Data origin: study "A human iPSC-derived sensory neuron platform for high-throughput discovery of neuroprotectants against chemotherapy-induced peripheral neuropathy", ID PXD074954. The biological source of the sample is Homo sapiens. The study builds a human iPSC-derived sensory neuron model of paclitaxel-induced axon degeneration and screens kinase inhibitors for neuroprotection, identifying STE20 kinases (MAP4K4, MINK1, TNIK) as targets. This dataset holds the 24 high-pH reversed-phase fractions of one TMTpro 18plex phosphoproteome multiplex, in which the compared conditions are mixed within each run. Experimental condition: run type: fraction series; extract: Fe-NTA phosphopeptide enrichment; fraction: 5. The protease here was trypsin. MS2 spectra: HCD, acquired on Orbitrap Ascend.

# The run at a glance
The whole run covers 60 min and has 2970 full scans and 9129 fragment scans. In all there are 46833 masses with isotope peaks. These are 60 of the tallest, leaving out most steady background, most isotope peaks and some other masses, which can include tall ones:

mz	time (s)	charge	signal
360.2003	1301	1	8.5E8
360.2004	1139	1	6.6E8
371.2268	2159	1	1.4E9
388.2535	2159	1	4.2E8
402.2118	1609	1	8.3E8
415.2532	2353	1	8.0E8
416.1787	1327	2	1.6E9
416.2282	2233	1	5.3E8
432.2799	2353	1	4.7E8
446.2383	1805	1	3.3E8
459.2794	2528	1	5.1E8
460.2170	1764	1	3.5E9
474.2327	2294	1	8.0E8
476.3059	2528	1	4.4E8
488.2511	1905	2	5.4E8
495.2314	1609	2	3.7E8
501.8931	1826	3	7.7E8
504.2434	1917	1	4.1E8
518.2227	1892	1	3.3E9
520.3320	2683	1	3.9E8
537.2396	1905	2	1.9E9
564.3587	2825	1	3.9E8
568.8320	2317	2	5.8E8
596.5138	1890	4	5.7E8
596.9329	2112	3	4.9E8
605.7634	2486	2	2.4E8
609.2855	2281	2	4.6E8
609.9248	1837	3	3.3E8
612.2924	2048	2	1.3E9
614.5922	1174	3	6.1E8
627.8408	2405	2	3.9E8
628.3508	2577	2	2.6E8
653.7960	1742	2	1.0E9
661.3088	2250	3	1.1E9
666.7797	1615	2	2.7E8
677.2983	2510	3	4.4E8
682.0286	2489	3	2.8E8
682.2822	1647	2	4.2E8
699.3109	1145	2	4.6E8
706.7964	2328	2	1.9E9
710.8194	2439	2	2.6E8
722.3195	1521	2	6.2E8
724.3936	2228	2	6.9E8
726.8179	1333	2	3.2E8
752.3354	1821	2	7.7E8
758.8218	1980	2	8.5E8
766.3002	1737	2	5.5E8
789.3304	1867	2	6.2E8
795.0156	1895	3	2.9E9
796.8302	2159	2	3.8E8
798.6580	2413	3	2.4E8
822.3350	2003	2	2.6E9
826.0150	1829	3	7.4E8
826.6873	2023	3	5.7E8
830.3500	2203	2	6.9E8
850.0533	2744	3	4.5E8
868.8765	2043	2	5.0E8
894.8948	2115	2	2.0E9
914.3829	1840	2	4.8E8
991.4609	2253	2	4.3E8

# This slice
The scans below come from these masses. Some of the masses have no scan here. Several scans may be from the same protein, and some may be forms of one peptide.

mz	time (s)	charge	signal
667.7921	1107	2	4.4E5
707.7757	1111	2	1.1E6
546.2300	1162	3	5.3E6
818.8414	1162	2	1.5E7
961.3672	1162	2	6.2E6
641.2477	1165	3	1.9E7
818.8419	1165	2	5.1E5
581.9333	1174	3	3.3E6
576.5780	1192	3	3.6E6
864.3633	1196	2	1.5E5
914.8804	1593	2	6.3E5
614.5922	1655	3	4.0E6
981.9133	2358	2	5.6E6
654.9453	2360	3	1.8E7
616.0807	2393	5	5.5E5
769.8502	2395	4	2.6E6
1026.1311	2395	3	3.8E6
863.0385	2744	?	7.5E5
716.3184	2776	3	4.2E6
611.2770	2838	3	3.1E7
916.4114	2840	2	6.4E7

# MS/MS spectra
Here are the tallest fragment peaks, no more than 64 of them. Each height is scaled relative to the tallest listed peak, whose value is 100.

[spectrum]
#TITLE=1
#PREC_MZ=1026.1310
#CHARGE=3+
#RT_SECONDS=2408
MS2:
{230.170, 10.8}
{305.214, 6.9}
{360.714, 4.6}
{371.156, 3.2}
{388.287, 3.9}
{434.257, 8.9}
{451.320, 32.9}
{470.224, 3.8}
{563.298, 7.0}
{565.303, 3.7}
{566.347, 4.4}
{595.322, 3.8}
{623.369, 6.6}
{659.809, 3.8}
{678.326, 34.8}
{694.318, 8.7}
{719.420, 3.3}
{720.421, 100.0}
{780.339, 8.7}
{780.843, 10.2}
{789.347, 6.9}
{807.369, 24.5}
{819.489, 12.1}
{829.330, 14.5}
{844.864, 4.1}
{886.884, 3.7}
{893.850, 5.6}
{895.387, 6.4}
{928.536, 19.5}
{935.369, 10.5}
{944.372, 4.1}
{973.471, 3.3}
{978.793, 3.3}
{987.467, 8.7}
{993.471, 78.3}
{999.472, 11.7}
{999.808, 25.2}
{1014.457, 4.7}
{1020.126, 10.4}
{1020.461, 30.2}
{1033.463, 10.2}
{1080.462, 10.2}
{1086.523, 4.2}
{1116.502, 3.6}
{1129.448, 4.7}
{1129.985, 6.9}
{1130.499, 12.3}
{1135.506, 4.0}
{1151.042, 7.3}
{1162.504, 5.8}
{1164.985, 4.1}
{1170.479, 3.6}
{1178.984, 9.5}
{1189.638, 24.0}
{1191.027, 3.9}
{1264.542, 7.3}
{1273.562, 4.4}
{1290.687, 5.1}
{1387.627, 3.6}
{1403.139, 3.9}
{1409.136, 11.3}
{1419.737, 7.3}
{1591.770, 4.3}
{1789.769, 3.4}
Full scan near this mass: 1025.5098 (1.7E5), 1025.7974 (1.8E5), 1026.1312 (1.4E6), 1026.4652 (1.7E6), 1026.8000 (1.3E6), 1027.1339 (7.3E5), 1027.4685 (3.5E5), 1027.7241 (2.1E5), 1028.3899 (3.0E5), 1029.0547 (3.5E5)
Interpretation: [TMTpro]-EEDEPEERS[Phospho]GDETPGSEVPGDK[TMTpro] (99%)
Source protein: Heterogeneous nuclear ribonucleoprotein U-like protein 2 (HNRNPUL2, Q1KMD3)
Fragment assignments: [(451.320, "y1"), (566.347, "y2"), (623.369, "y3"), (720.421, "y4"), (360.714, "y4^2"), (819.489, "y5"), (1189.638, "y9"), (595.322, "y9^2"), (1290.687, "y10"), (1419.737, "y11"), (1591.770, "y13"), (1135.506, "y18^2"), (434.257, "b1"), (563.298, "b2"), (678.326, "b3"), (807.369, "b4"), (1033.463, "b6"), (1162.504, "b7"), (659.809, "b8^2"), (829.330, "b11^2"), (893.850, "b12^2"), (944.372, "b13^2"), (1129.448, "b17^2"), (1178.984, "b18^2"), (973.471, "y16-H3PO4^2"), (1086.523, "y18-H3PO4^2"), (1151.042, "y19-H3PO4^2"), (1191.027, "y19-H2O^2"), (1387.627, "b9-H3PO4"), (694.318, "b9-H3PO4^2"), (780.339, "b11-H3PO4^2"), (844.864, "b12-H3PO4^2"), (1789.769, "b13-H3PO4"), (895.387, "b13-H3PO4^2"), (935.369, "b13-H2O^2"), (1080.462, "b17-H3PO4^2"), (1129.985, "b18-H3PO4^2"), (1170.479, "b18-NH3^2"), (1264.542, "b21-H3PO4^2"), (993.471, "parent-H3PO4^3"), (1020.126, "parent-H2O^3"), (1020.461, "parent-NH3^3"), (371.156, "internal PGSE"), (470.224, "internal PGSEV"), (305.214, "tag ion"), (780.843, "b11-H3PO4^2 13C")]

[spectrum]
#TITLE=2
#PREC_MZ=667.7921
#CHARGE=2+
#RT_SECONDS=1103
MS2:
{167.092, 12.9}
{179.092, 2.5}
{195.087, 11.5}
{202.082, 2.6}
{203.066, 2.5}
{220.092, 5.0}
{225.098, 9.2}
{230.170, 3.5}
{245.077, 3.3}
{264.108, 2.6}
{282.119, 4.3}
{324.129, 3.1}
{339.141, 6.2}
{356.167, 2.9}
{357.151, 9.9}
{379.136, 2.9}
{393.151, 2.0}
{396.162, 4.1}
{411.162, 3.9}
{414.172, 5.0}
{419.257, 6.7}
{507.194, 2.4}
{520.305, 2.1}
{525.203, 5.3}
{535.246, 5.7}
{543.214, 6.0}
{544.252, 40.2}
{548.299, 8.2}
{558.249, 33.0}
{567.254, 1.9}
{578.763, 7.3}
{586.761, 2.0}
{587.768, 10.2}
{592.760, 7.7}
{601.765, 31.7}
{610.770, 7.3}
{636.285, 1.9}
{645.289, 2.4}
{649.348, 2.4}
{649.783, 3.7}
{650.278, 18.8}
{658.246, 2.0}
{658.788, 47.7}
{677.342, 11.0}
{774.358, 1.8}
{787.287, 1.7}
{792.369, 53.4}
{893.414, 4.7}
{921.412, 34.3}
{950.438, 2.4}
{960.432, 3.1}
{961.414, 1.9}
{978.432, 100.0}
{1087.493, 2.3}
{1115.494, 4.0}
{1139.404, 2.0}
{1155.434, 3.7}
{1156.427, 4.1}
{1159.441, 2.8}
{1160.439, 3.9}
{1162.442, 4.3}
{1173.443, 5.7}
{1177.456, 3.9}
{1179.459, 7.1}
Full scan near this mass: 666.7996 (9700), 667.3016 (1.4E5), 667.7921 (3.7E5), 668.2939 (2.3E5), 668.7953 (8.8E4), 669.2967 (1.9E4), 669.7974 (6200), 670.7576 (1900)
Interpretation: [TMTpro]-NEEDEGHSN (99%)
Source protein: Heterogeneous nuclear ribonucleoprotein D0 (HNRNPD, Q14103)
Fragment assignments: [(220.092, "y2"), (357.151, "y3"), (414.172, "y4"), (543.214, "y5"), (658.246, "y6"), (787.287, "y7"), (419.257, "b1"), (548.299, "b2"), (677.342, "b3"), (792.369, "b4"), (921.412, "b5"), (978.432, "b6"), (1115.494, "b7"), (558.249, "b7^2"), (601.765, "b8^2"), (202.082, "y2-H2O"), (203.066, "y2-NH3"), (339.141, "y3-H2O"), (396.162, "y4-H2O"), (525.203, "y5-H2O"), (774.358, "b4-H2O"), (961.414, "b6-NH3"), (592.760, "b8-H2O^2"), (520.305, "a2"), (649.348, "a3"), (893.414, "a5"), (950.438, "a6"), (1087.493, "a7"), (658.788, "parent-H2O^2"), (167.092, "internal GH-CO"), (195.087, "internal GH"), (225.098, "internal HS"), (245.077, "internal ED"), (264.108, "internal GHS-H2O"), (282.119, "internal GHS"), (324.129, "internal EGH"), (411.162, "internal EGHS")]

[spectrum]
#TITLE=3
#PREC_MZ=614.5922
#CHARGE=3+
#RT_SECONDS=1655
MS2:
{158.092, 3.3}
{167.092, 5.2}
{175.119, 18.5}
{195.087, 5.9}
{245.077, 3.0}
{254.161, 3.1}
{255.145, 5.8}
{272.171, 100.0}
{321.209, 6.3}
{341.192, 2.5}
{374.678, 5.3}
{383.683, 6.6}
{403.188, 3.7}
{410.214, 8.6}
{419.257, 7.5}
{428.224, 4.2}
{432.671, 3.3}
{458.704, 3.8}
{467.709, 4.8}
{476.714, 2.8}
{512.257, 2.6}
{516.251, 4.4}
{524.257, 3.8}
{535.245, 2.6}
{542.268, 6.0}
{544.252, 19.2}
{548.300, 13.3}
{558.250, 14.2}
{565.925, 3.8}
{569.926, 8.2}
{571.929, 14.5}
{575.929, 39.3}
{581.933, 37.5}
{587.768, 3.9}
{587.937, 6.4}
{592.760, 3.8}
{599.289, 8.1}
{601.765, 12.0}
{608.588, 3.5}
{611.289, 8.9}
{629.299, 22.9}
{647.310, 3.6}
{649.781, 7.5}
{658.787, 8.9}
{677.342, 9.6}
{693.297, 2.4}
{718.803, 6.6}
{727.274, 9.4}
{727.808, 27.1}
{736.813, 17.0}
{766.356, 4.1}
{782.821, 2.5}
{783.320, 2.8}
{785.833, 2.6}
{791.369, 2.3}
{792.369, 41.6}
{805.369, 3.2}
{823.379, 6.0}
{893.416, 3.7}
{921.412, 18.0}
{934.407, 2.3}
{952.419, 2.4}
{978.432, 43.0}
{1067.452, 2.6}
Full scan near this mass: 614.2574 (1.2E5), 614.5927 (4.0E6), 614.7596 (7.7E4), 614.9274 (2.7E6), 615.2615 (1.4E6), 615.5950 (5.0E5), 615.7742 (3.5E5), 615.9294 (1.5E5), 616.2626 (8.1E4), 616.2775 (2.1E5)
Against scan 2, the neutral mass is about 507.19 Da heavier. Shared peaks include that scan's b1, b2, b3, b4, b5, b6, b7^2 and b8^2. Shifted by that mass: scan 2's y2 to 727.274 (y6 here).
Interpretation: [TMTpro]-NEEDEGHSNSS[Phospho]PR (95%)
Source protein: Heterogeneous nuclear ribonucleoprotein D0 (HNRNPD, Q14103)
Fragment assignments: [(175.119, "y1"), (272.171, "y2"), (727.274, "y6"), (432.671, "y7^2"), (419.257, "b1"), (548.300, "b2"), (677.342, "b3"), (792.369, "b4"), (921.412, "b5"), (978.432, "b6"), (558.250, "b7^2"), (601.765, "b8^2"), (658.787, "b9^2"), (158.092, "y1-NH3"), (254.161, "y2-H2O"), (255.145, "y2-NH3"), (341.192, "y3-H3PO4"), (428.224, "y4-H3PO4"), (542.268, "y5-H3PO4"), (629.299, "y6-H3PO4"), (766.356, "y7-H3PO4"), (383.683, "y7-H3PO4^2"), (823.379, "y8-H3PO4"), (952.419, "y9-H3PO4"), (476.714, "y9-H3PO4^2"), (1067.452, "y10-H3PO4"), (592.760, "b8-H2O^2"), (649.781, "b9-H2O^2"), (693.297, "b10-H2O^2"), (736.813, "b11-H3PO4^2"), (893.416, "a5"), (581.933, "parent-H3PO4^3"), (608.588, "parent-H2O^3"), (167.092, "internal GH-CO"), (195.087, "internal GH"), (245.077, "internal ED")]

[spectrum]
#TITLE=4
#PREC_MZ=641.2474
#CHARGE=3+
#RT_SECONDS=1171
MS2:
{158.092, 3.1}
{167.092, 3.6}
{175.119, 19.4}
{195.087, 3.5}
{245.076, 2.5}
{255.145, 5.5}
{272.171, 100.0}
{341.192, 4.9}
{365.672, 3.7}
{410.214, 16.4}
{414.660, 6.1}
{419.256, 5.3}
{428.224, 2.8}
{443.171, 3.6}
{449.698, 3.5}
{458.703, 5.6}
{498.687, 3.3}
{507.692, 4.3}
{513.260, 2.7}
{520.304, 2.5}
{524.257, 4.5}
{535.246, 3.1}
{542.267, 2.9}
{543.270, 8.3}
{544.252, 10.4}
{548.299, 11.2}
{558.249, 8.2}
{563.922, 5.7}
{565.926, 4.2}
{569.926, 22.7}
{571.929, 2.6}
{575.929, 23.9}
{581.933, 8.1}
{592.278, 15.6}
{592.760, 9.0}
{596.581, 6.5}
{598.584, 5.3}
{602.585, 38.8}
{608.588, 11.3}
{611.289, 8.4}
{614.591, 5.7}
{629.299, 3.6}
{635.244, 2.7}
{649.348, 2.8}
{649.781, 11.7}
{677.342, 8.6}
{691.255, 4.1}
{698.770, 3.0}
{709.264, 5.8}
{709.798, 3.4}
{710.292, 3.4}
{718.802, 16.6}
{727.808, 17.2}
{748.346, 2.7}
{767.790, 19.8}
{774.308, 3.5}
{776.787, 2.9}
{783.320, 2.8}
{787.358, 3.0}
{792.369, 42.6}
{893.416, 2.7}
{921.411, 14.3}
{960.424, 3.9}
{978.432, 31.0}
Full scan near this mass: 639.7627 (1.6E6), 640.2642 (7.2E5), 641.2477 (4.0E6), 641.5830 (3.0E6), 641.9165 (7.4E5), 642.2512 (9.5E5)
Against scan 3, this peptide measures about 79.97 Da heavier. The peaks in common include scan 3's b2, b3, b4, b5, b6, b7^2, y1 and y2. Shifted by that mass, divided by the ion's charge: that scan's b9^2 to 698.770.
Interpretation: [TMTpro]-NEEDEGHS[Phospho]NSS[Phospho]PR (98%)
Source protein: Heterogeneous nuclear ribonucleoprotein D0 (HNRNPD, Q14103)
Fragment assignments: [(175.119, "y1"), (272.171, "y2"), (419.256, "b1"), (548.299, "b2"), (677.342, "b3"), (792.369, "b4"), (921.411, "b5"), (978.432, "b6"), (558.249, "b7^2"), (698.770, "b9^2"), (158.092, "y1-NH3"), (255.145, "y2-NH3"), (341.192, "y3-H3PO4"), (428.224, "y4-H3PO4"), (542.267, "y5-H3PO4"), (709.264, "y6-H3PO4"), (960.424, "b6-H2O"), (592.760, "b8-H3PO4^2"), (649.781, "b9-H3PO4^2"), (520.304, "a2"), (649.348, "a3"), (893.416, "a5"), (608.588, "parent-H3PO4^3"), (635.244, "parent-H2O^3"), (167.092, "internal GH-CO"), (195.087, "internal GH"), (245.076, "internal ED")]

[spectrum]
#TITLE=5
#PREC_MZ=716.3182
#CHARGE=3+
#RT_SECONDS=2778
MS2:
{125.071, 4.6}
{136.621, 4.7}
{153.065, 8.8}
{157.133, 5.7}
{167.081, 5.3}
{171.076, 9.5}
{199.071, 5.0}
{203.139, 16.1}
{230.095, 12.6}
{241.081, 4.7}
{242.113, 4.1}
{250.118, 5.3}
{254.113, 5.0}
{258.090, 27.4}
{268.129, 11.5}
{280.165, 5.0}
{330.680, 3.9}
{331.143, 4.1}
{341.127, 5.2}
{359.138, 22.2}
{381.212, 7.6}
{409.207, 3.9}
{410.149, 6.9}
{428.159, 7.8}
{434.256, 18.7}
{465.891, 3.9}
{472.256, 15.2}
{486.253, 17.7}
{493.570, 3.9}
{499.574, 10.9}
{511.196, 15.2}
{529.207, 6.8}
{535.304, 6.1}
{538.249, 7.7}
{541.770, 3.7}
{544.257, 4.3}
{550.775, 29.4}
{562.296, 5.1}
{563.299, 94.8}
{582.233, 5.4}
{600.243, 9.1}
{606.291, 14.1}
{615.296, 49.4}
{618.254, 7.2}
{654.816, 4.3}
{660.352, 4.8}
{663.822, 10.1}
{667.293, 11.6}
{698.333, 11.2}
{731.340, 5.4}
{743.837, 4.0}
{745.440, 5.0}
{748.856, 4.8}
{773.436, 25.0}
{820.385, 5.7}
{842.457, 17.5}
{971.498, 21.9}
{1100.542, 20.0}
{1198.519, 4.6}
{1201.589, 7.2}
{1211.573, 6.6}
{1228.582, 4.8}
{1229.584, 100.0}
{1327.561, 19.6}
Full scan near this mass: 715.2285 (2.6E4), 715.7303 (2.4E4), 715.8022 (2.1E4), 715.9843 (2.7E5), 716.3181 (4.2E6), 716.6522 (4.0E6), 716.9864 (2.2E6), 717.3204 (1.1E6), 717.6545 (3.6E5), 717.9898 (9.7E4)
Interpretation: [TMTpro]-EEPLS[Phospho]EEEPC[Carbamidomethyl]TSTAIA (95%)
Source protein: Nucleolar protein 58 (NOP58, Q9Y2X3)
Fragment assignments: [(203.139, "y2"), (820.385, "y8"), (434.256, "b1"), (563.299, "b2"), (660.352, "b3"), (773.436, "b4"), (1198.519, "b7"), (1327.561, "b8"), (842.457, "b5-H3PO4"), (971.498, "b6-H3PO4"), (1100.542, "b7-H3PO4"), (1229.584, "b8-H3PO4"), (535.304, "a2"), (745.440, "a4"), (230.095, "internal PC[Carbamidomethyl]-CO"), (258.090, "internal PC[Carbamidomethyl]"), (341.127, "internal PC[Carbamidomethyl]T-H2O"), (359.138, "internal PC[Carbamidomethyl]T"), (618.254, "internal PC[Carbamidomethyl]TSTA")]

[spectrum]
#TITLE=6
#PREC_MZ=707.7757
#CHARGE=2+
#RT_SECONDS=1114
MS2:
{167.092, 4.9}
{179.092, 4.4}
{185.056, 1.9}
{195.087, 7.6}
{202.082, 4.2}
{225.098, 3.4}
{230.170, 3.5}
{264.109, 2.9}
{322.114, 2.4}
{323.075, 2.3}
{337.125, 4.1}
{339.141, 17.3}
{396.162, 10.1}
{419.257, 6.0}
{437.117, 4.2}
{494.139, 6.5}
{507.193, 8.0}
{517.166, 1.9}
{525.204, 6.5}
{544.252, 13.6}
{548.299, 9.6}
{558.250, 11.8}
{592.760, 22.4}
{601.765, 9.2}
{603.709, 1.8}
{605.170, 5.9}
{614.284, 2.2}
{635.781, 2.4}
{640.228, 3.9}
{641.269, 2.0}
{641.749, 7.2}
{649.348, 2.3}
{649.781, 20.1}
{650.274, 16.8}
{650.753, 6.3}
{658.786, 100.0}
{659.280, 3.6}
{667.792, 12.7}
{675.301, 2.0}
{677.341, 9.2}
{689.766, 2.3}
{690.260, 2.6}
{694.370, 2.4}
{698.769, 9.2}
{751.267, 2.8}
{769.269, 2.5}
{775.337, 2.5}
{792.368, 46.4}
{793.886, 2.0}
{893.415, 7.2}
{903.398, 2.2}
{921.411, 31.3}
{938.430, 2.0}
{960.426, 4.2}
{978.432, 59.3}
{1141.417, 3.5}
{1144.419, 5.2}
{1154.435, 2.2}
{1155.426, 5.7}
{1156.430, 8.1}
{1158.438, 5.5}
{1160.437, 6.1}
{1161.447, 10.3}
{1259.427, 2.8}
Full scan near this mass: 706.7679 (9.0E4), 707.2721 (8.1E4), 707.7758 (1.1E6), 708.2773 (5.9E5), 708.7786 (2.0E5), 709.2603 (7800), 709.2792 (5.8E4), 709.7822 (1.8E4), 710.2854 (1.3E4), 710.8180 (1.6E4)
Against scan 2, this peptide measures about 79.97 Da heavier. Recurring here: scan 2's b1, b2, b3, b4, b5, b6 and b7^2. Shifted by that mass, divided by the ion's charge: scan 2's b8^2 to 641.749, y3 to 437.117, y4 to 494.139.
Interpretation: [TMTpro]-NEEDEGHS[Phospho]N (99%)
Source protein: Heterogeneous nuclear ribonucleoprotein D0 (HNRNPD, Q14103)
Fragment assignments: [(437.117, "y3"), (494.139, "y4"), (419.257, "b1"), (548.299, "b2"), (677.341, "b3"), (792.368, "b4"), (921.411, "b5"), (978.432, "b6"), (558.250, "b7^2"), (641.749, "b8^2"), (202.082, "y2-H3PO4"), (339.141, "y3-H3PO4"), (396.162, "y4-H3PO4"), (525.204, "y5-H3PO4"), (605.170, "y5-H2O"), (640.228, "y6-H3PO4"), (769.269, "y7-H3PO4"), (775.337, "b4-NH3"), (903.398, "b5-H2O"), (960.426, "b6-H2O"), (592.760, "b8-H3PO4^2"), (649.348, "a3"), (893.415, "a5"), (658.786, "parent-H3PO4^2"), (698.769, "parent-H2O^2"), (167.092, "internal GH-CO"), (195.087, "internal GH")]

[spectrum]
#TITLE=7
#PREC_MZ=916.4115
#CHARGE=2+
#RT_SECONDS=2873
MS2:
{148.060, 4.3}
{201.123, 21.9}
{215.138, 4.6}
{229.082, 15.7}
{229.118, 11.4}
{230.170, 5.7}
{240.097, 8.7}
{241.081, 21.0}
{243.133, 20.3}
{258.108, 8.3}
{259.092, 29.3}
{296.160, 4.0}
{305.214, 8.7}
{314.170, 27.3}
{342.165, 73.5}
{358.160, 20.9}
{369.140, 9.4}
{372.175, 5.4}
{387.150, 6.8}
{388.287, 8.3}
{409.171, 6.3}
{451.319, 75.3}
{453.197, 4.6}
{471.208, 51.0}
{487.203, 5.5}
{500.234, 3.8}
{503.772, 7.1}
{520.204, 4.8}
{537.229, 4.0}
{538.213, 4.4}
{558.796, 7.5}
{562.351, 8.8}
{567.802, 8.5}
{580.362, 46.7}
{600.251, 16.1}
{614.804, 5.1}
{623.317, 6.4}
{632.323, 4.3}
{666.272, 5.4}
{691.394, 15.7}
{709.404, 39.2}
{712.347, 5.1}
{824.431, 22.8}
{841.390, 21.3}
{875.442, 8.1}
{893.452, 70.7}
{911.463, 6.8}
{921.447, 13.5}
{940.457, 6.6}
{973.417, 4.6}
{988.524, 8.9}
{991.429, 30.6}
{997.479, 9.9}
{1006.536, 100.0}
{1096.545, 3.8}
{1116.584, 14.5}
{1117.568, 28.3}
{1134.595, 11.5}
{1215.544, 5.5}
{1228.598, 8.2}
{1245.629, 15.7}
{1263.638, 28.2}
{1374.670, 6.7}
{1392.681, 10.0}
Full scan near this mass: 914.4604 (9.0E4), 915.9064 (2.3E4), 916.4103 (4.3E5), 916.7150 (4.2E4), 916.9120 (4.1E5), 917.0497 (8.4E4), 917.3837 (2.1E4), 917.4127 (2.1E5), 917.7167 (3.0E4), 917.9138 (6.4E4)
Interpretation: [Acetyl]-ADLEEQLS[Phospho]DEEK[TMTpro] (99%)
Source protein: F-actin-capping protein subunit alpha-2 (CAPZA2, P47755)
Fragment assignments: [(451.319, "y1"), (580.362, "y2"), (709.404, "y3"), (824.431, "y4"), (991.429, "y5"), (229.082, "b2"), (342.165, "b3"), (471.208, "b4"), (600.251, "b5"), (841.390, "b7"), (562.351, "y2-H2O"), (691.394, "y3-H2O"), (893.452, "y5-H3PO4"), (973.417, "y5-H2O"), (1006.536, "y6-H3PO4"), (503.772, "y6-H3PO4^2"), (1134.595, "y7-H3PO4"), (1215.544, "y7-NH3"), (567.802, "y7-H3PO4^2"), (1263.638, "y8-H3PO4"), (632.323, "y8-H3PO4^2"), (1392.681, "y9-H3PO4"), (453.197, "b4-H2O"), (314.170, "a3"), (201.123, "internal DL-CO"), (215.138, "internal LE-CO"), (229.118, "internal DL"), (240.097, "internal EQ-H2O"), (241.081, "internal EE-H2O"), (243.133, "internal LE"), (258.108, "internal EQ"), (259.092, "internal EE"), (358.160, "internal DLE"), (369.140, "internal EEQ-H2O"), (372.175, "internal LEE"), (387.150, "internal EEQ"), (487.203, "internal DLEE"), (500.234, "internal LEEQ"), (305.214, "tag ion")]

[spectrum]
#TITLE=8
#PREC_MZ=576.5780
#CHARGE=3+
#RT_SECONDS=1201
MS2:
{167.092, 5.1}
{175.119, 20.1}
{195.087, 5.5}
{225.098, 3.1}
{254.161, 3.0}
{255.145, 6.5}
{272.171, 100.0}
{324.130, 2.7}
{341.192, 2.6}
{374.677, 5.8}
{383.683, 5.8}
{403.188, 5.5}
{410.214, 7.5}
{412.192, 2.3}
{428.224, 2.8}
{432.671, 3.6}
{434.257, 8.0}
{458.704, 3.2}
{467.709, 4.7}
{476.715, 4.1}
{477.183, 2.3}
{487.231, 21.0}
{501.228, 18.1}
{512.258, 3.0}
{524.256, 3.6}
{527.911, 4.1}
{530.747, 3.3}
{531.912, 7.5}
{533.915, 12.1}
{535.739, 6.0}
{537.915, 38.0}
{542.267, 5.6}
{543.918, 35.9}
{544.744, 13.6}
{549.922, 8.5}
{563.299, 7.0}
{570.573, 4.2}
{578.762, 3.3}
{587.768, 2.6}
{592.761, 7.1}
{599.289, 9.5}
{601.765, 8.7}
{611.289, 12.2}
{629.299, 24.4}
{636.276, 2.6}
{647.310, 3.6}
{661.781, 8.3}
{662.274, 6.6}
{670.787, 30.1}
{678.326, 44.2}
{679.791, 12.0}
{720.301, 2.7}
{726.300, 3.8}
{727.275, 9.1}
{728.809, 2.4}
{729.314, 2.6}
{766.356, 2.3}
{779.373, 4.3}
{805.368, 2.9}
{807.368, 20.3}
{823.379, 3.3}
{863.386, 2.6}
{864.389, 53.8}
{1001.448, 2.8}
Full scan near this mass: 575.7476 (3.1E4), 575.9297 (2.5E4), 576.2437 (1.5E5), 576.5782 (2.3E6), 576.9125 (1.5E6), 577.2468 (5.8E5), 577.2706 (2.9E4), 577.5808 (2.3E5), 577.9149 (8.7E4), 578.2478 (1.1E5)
Relative to scan 3, the neutral mass is about 114.04 Da lighter. The peaks in common include that scan's y1, y2, y6 and y7^2. Moved by the same mass: scan 3's b2 to 434.257 (b1 here), b3 to 563.299 (b2 here), b4 to 678.326 (b3 here), b5 to 807.368 (b4 here), b6 to 864.389 (b5 here).
Interpretation: [TMTpro]-EEDEGHSNSS[Phospho]PR (95%)
Source protein: Heterogeneous nuclear ribonucleoprotein D0 (HNRNPD, Q14103)
Fragment assignments: [(175.119, "y1"), (272.171, "y2"), (727.275, "y6"), (432.671, "y7^2"), (434.257, "b1"), (563.299, "b2"), (678.326, "b3"), (807.368, "b4"), (864.389, "b5"), (1001.448, "b6"), (501.228, "b6^2"), (544.744, "b7^2"), (601.765, "b8^2"), (254.161, "y2-H2O"), (255.145, "y2-NH3"), (341.192, "y3-H3PO4"), (428.224, "y4-H3PO4"), (542.267, "y5-H3PO4"), (629.299, "y6-H3PO4"), (766.356, "y7-H3PO4"), (383.683, "y7-H3PO4^2"), (823.379, "y8-H3PO4"), (412.192, "y8-H3PO4^2"), (476.715, "y9-H3PO4^2"), (535.739, "b7-H2O^2"), (592.761, "b8-H2O^2"), (636.276, "b9-H2O^2"), (679.791, "b10-H3PO4^2"), (779.373, "a4"), (543.918, "parent-H3PO4^3"), (570.573, "parent-H2O^3"), (167.092, "internal GH-CO"), (195.087, "internal GH"), (225.098, "internal HS"), (324.130, "internal EGH")]

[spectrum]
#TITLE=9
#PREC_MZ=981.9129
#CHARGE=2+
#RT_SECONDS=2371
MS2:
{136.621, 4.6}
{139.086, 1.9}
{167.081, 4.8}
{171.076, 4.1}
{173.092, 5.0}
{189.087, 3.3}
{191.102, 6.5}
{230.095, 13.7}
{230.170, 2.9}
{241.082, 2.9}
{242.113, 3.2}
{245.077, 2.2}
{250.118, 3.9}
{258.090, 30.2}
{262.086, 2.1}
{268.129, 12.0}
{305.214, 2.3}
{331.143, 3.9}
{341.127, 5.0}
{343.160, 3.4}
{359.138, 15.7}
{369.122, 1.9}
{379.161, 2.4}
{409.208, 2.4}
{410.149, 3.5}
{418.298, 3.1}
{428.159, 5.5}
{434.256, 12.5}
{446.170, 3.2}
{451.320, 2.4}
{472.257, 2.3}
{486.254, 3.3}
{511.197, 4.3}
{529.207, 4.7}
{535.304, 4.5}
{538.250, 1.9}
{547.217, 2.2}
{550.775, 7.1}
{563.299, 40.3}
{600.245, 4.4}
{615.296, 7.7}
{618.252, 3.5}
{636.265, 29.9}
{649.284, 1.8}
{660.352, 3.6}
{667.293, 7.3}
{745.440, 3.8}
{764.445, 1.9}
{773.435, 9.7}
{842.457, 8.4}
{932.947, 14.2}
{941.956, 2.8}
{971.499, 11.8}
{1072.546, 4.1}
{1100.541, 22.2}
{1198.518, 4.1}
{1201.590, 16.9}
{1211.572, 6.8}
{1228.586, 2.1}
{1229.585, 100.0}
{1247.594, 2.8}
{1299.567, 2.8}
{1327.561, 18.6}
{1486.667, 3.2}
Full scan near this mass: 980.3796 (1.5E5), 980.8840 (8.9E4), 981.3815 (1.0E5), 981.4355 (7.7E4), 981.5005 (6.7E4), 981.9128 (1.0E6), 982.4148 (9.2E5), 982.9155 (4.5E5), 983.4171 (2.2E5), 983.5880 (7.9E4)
Against scan 5, the neutral mass is about 184.12 Da lighter. Recurring here: scan 5's b1, b2, b3, b4, b7 and b8. Moved by the same mass: that scan's y8 to 636.265 (y6 here).
Interpretation: [TMTpro]-EEPLS[Phospho]EEEPC[Carbamidomethyl]TSTA (99%)
Source protein: Nucleolar protein 58 (NOP58, Q9Y2X3)
Fragment assignments: [(191.102, "y2"), (636.265, "y6"), (434.256, "b1"), (563.299, "b2"), (660.352, "b3"), (773.435, "b4"), (1198.518, "b7"), (1327.561, "b8"), (173.092, "y2-H2O"), (618.252, "y6-H2O"), (842.457, "b5-H3PO4"), (971.499, "b6-H3PO4"), (1100.541, "b7-H3PO4"), (1229.585, "b8-H3PO4"), (1486.667, "b10-H3PO4"), (535.304, "a2"), (745.440, "a4"), (1299.567, "a8"), (171.076, "internal TS-H2O"), (189.087, "internal TS"), (230.095, "internal PC[Carbamidomethyl]-CO"), (258.090, "internal PC[Carbamidomethyl]"), (262.086, "internal C[Carbamidomethyl]T"), (341.127, "internal PC[Carbamidomethyl]T-H2O"), (359.138, "internal PC[Carbamidomethyl]T"), (446.170, "internal PC[Carbamidomethyl]TS"), (547.217, "internal PC[Carbamidomethyl]TST"), (305.214, "tag ion")]

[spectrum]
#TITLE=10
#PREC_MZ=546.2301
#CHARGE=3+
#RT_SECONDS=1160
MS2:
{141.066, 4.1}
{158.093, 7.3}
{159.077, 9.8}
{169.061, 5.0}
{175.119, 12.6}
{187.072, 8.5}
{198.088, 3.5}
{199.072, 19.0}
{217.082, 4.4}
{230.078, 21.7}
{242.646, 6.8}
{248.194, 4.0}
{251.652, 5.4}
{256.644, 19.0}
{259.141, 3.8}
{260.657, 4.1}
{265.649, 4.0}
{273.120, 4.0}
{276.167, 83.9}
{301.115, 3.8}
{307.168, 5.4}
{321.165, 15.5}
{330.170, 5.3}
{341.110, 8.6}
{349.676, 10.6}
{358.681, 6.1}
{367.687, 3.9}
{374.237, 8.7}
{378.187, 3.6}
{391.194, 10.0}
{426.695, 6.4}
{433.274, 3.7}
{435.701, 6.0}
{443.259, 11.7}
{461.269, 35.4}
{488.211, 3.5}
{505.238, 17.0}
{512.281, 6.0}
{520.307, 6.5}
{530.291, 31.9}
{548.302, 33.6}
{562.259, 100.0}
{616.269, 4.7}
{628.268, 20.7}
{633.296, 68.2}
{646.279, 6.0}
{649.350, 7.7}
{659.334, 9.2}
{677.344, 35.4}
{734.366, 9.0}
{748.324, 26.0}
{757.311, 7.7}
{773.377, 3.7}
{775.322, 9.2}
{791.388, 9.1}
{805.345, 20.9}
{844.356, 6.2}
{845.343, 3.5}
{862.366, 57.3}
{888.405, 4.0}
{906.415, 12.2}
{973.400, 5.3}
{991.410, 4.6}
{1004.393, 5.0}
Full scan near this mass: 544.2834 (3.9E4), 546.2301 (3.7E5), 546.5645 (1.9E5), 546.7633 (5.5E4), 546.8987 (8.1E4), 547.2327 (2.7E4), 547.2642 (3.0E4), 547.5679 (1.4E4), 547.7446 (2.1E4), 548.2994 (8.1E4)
Interpretation: [TMTpro]-S[Phospho]SSEGGDAGNDTR (90%); [TMTpro]-SS[Phospho]SEGGDAGNDTR (10%)
These differ only in where the modification sits.
Source protein: Hepatoma-derived growth factor-related protein 3 (HDGFL3, Q9Y3E1)
Fragment assignments, assuming the first: [(175.119, "y1"), (276.167, "y2"), (391.194, "y3"), (505.238, "y4"), (562.259, "y5"), (633.296, "y6"), (748.324, "y7"), (805.345, "y8"), (862.366, "y9"), (991.410, "y10"), (646.279, "b3"), (775.322, "b4"), (1004.393, "b7"), (158.093, "y1-NH3"), (259.141, "y2-NH3"), (488.211, "y4-NH3"), (273.120, "y5-NH3^2"), (616.269, "y6-NH3"), (844.356, "y9-H2O"), (845.343, "y9-NH3"), (973.400, "y10-H2O"), (461.269, "b2-H3PO4"), (548.302, "b3-H3PO4"), (628.268, "b3-H2O"), (677.344, "b4-H3PO4"), (757.311, "b4-H2O"), (734.366, "b5-H3PO4"), (791.388, "b6-H3PO4"), (906.415, "b7-H3PO4"), (159.077, "internal EG-CO"), (169.061, "internal EG-H2O"), (187.072, "internal EG"), (199.072, "internal SE-H2O"), (217.082, "internal SE"), (230.078, "internal ND"), (301.115, "internal GGDA")]

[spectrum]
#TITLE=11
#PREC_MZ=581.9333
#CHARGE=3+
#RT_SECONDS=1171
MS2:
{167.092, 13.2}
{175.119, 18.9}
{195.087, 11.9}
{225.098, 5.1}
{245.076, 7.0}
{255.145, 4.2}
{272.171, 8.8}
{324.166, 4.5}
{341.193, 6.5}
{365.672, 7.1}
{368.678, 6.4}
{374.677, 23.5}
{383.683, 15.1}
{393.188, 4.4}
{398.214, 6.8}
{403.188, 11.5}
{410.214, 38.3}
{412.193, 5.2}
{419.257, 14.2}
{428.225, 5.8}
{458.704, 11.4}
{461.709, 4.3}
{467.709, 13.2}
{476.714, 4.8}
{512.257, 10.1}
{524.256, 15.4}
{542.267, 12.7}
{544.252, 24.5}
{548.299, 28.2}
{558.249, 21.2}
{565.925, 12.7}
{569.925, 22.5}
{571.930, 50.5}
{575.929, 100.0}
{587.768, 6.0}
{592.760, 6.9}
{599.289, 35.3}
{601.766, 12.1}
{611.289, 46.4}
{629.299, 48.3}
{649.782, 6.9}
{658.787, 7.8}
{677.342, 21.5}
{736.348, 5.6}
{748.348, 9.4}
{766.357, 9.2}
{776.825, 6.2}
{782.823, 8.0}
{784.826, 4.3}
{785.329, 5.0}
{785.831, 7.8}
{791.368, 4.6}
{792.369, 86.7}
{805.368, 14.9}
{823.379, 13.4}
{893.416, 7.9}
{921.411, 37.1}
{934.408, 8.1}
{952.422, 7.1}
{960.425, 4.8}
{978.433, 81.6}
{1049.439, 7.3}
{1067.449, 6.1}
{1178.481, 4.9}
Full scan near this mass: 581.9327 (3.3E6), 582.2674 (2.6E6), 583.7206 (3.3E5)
Relative to scan 3, the neutral mass is about 97.98 Da lighter. Recurring here: that scan's b4, b5, b6, b7^2, b8^2, b9^2, y1 and y2. Shifted by that mass, divided by the ion's charge: that scan's y6 to 629.299, y7^2 to 383.683.
Interpretation: [TMTpro]-NEEDEGHSNSS[Dehydrated]PR (85%)
Source protein: Heterogeneous nuclear ribonucleoprotein D0 (HNRNPD, Q14103)
Fragment assignments: [(175.119, "y1"), (272.171, "y2"), (341.193, "y3"), (428.225, "y4"), (542.267, "y5"), (629.299, "y6"), (766.357, "y7"), (383.683, "y7^2"), (823.379, "y8"), (412.193, "y8^2"), (952.422, "y9"), (476.714, "y9^2"), (1067.449, "y10"), (419.257, "b1"), (548.299, "b2"), (677.342, "b3"), (792.369, "b4"), (921.411, "b5"), (978.433, "b6"), (558.249, "b7^2"), (601.766, "b8^2"), (658.787, "b9^2"), (255.145, "y2-NH3"), (324.166, "y3-NH3"), (410.214, "y4-H2O"), (524.256, "y5-H2O"), (611.289, "y6-H2O"), (748.348, "y7-H2O"), (374.677, "y7-H2O^2"), (805.368, "y8-H2O"), (403.188, "y8-H2O^2"), (934.408, "y9-H2O"), (467.709, "y9-H2O^2"), (1049.439, "y10-H2O"), (1178.481, "y11-H2O"), (960.425, "b6-H2O"), (592.760, "b8-H2O^2"), (649.782, "b9-H2O^2"), (776.825, "b12-NH3^2"), (893.416, "a5"), (575.929, "parent-H2O^3"), (167.092, "internal GH-CO"), (195.087, "internal GH"), (225.098, "internal HS"), (245.076, "internal ED")]

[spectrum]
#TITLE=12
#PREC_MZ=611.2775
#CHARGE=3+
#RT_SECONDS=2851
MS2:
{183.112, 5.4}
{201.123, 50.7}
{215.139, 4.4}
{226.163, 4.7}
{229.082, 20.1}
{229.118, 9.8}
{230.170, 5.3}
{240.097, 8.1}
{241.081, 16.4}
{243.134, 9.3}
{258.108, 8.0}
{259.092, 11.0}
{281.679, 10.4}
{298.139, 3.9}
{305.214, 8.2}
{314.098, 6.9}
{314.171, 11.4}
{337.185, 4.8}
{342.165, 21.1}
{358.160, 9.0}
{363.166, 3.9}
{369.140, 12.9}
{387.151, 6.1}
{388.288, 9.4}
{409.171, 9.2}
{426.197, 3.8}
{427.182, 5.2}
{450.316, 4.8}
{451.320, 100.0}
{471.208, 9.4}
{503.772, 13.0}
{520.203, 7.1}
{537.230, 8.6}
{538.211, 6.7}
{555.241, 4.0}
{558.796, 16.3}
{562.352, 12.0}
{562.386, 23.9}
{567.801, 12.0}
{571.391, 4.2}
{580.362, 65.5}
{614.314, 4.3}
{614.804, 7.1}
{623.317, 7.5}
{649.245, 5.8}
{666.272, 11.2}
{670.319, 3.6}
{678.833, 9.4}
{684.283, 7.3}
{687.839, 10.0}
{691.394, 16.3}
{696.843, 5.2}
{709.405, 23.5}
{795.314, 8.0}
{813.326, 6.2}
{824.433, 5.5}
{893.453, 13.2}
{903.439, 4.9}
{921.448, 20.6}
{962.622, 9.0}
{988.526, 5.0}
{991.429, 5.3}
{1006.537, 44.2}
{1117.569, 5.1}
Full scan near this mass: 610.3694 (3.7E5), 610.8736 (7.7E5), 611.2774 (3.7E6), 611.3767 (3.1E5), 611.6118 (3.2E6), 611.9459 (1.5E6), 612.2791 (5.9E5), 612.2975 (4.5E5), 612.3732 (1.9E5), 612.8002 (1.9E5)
Same neutral mass as scan 7, at another charge and at about the same time. Recurring here: that scan's b2, b3, b4, y1, y2, y3, y4 and y5.
Interpretation: [Acetyl]-ADLEEQLS[Phospho]DEEK[TMTpro] (99%)
Source protein: F-actin-capping protein subunit alpha-2 (CAPZA2, P47755)
Fragment assignments: [(451.320, "y1"), (226.163, "y1^2"), (580.362, "y2"), (709.405, "y3"), (824.433, "y4"), (991.429, "y5"), (229.082, "b2"), (342.165, "b3"), (471.208, "b4"), (562.352, "y2-H2O"), (281.679, "y2-H2O^2"), (691.394, "y3-H2O"), (893.453, "y5-H3PO4"), (1006.537, "y6-H3PO4"), (503.772, "y6-H3PO4^2"), (567.801, "y7-H3PO4^2"), (696.843, "y9-H3PO4^2"), (314.171, "a3"), (201.123, "internal DL-CO"), (215.139, "internal LE-CO"), (229.118, "internal DL"), (240.097, "internal EQ-H2O"), (241.081, "internal EE-H2O"), (243.134, "internal LE"), (258.108, "internal EQ"), (259.092, "internal EE"), (358.160, "internal DLE"), (369.140, "internal EEQ-H2O"), (387.151, "internal EEQ"), (305.214, "tag ion")]

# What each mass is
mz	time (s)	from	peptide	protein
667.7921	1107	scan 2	[TMTpro]-NEEDEGHSN	HNRNPD
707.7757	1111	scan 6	[TMTpro]-NEEDEGHS[Phospho]N	HNRNPD
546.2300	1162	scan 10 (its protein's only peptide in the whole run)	[TMTpro]-S[Phospho]SSEGGDAGNDTR (site uncertain)	HDGFL3 (rests on one peptide)
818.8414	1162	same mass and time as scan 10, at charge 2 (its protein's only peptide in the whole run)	[TMTpro]-S[Phospho]SSEGGDAGNDTR (site uncertain)	HDGFL3 (rests on one peptide)
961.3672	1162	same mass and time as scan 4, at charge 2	[TMTpro]-NEEDEGHS[Phospho]NSS[Phospho]PR	HNRNPD
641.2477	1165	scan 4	[TMTpro]-NEEDEGHS[Phospho]NSS[Phospho]PR	HNRNPD
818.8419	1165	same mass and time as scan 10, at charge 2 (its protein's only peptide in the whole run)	[TMTpro]-S[Phospho]SSEGGDAGNDTR (site uncertain)	HDGFL3 (rests on one peptide)
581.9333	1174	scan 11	[TMTpro]-NEEDEGHSNSS[Dehydrated]PR	HNRNPD
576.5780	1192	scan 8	[TMTpro]-EEDEGHSNSS[Phospho]PR	HNRNPD
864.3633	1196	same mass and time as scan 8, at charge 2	[TMTpro]-EEDEGHSNSS[Phospho]PR	HNRNPD
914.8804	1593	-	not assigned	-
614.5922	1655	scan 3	[TMTpro]-NEEDEGHSNSS[Phospho]PR	HNRNPD
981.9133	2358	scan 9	[TMTpro]-EEPLS[Phospho]EEEPC[Carbamidomethyl]TSTA	NOP58
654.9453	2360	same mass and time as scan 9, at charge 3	[TMTpro]-EEPLS[Phospho]EEEPC[Carbamidomethyl]TSTA	NOP58
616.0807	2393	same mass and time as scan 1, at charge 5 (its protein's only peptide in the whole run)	[TMTpro]-EEDEPEERS[Phospho]GDETPGSEVPGDK[TMTpro]	HNRNPUL2 (rests on one peptide)
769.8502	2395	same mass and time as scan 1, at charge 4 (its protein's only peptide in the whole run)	[TMTpro]-EEDEPEERS[Phospho]GDETPGSEVPGDK[TMTpro]	HNRNPUL2 (rests on one peptide)
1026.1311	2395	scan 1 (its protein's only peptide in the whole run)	[TMTpro]-EEDEPEERS[Phospho]GDETPGSEVPGDK[TMTpro]	HNRNPUL2 (rests on one peptide)
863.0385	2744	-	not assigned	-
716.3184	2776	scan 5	[TMTpro]-EEPLS[Phospho]EEEPC[Carbamidomethyl]TSTAIA	NOP58
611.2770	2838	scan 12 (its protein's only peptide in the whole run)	[Acetyl]-ADLEEQLS[Phospho]DEEK[TMTpro]	CAPZA2 (rests on one peptide)
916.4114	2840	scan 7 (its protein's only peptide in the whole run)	[Acetyl]-ADLEEQLS[Phospho]DEEK[TMTpro]	CAPZA2 (rests on one peptide)

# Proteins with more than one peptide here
- Scans 2, 3, 4, 6, 8 and 11: 3 peptides of Heterogeneous nuclear ribonucleoprotein D0 (HNRNPD, Q14103). These scans cover residues 73-85 of its 355 residues.
- Scans 5 and 9: 2 peptides of Nucleolar protein 58 (NOP58, Q9Y2X3). These scans cover residues 498-513 of its 529 residues.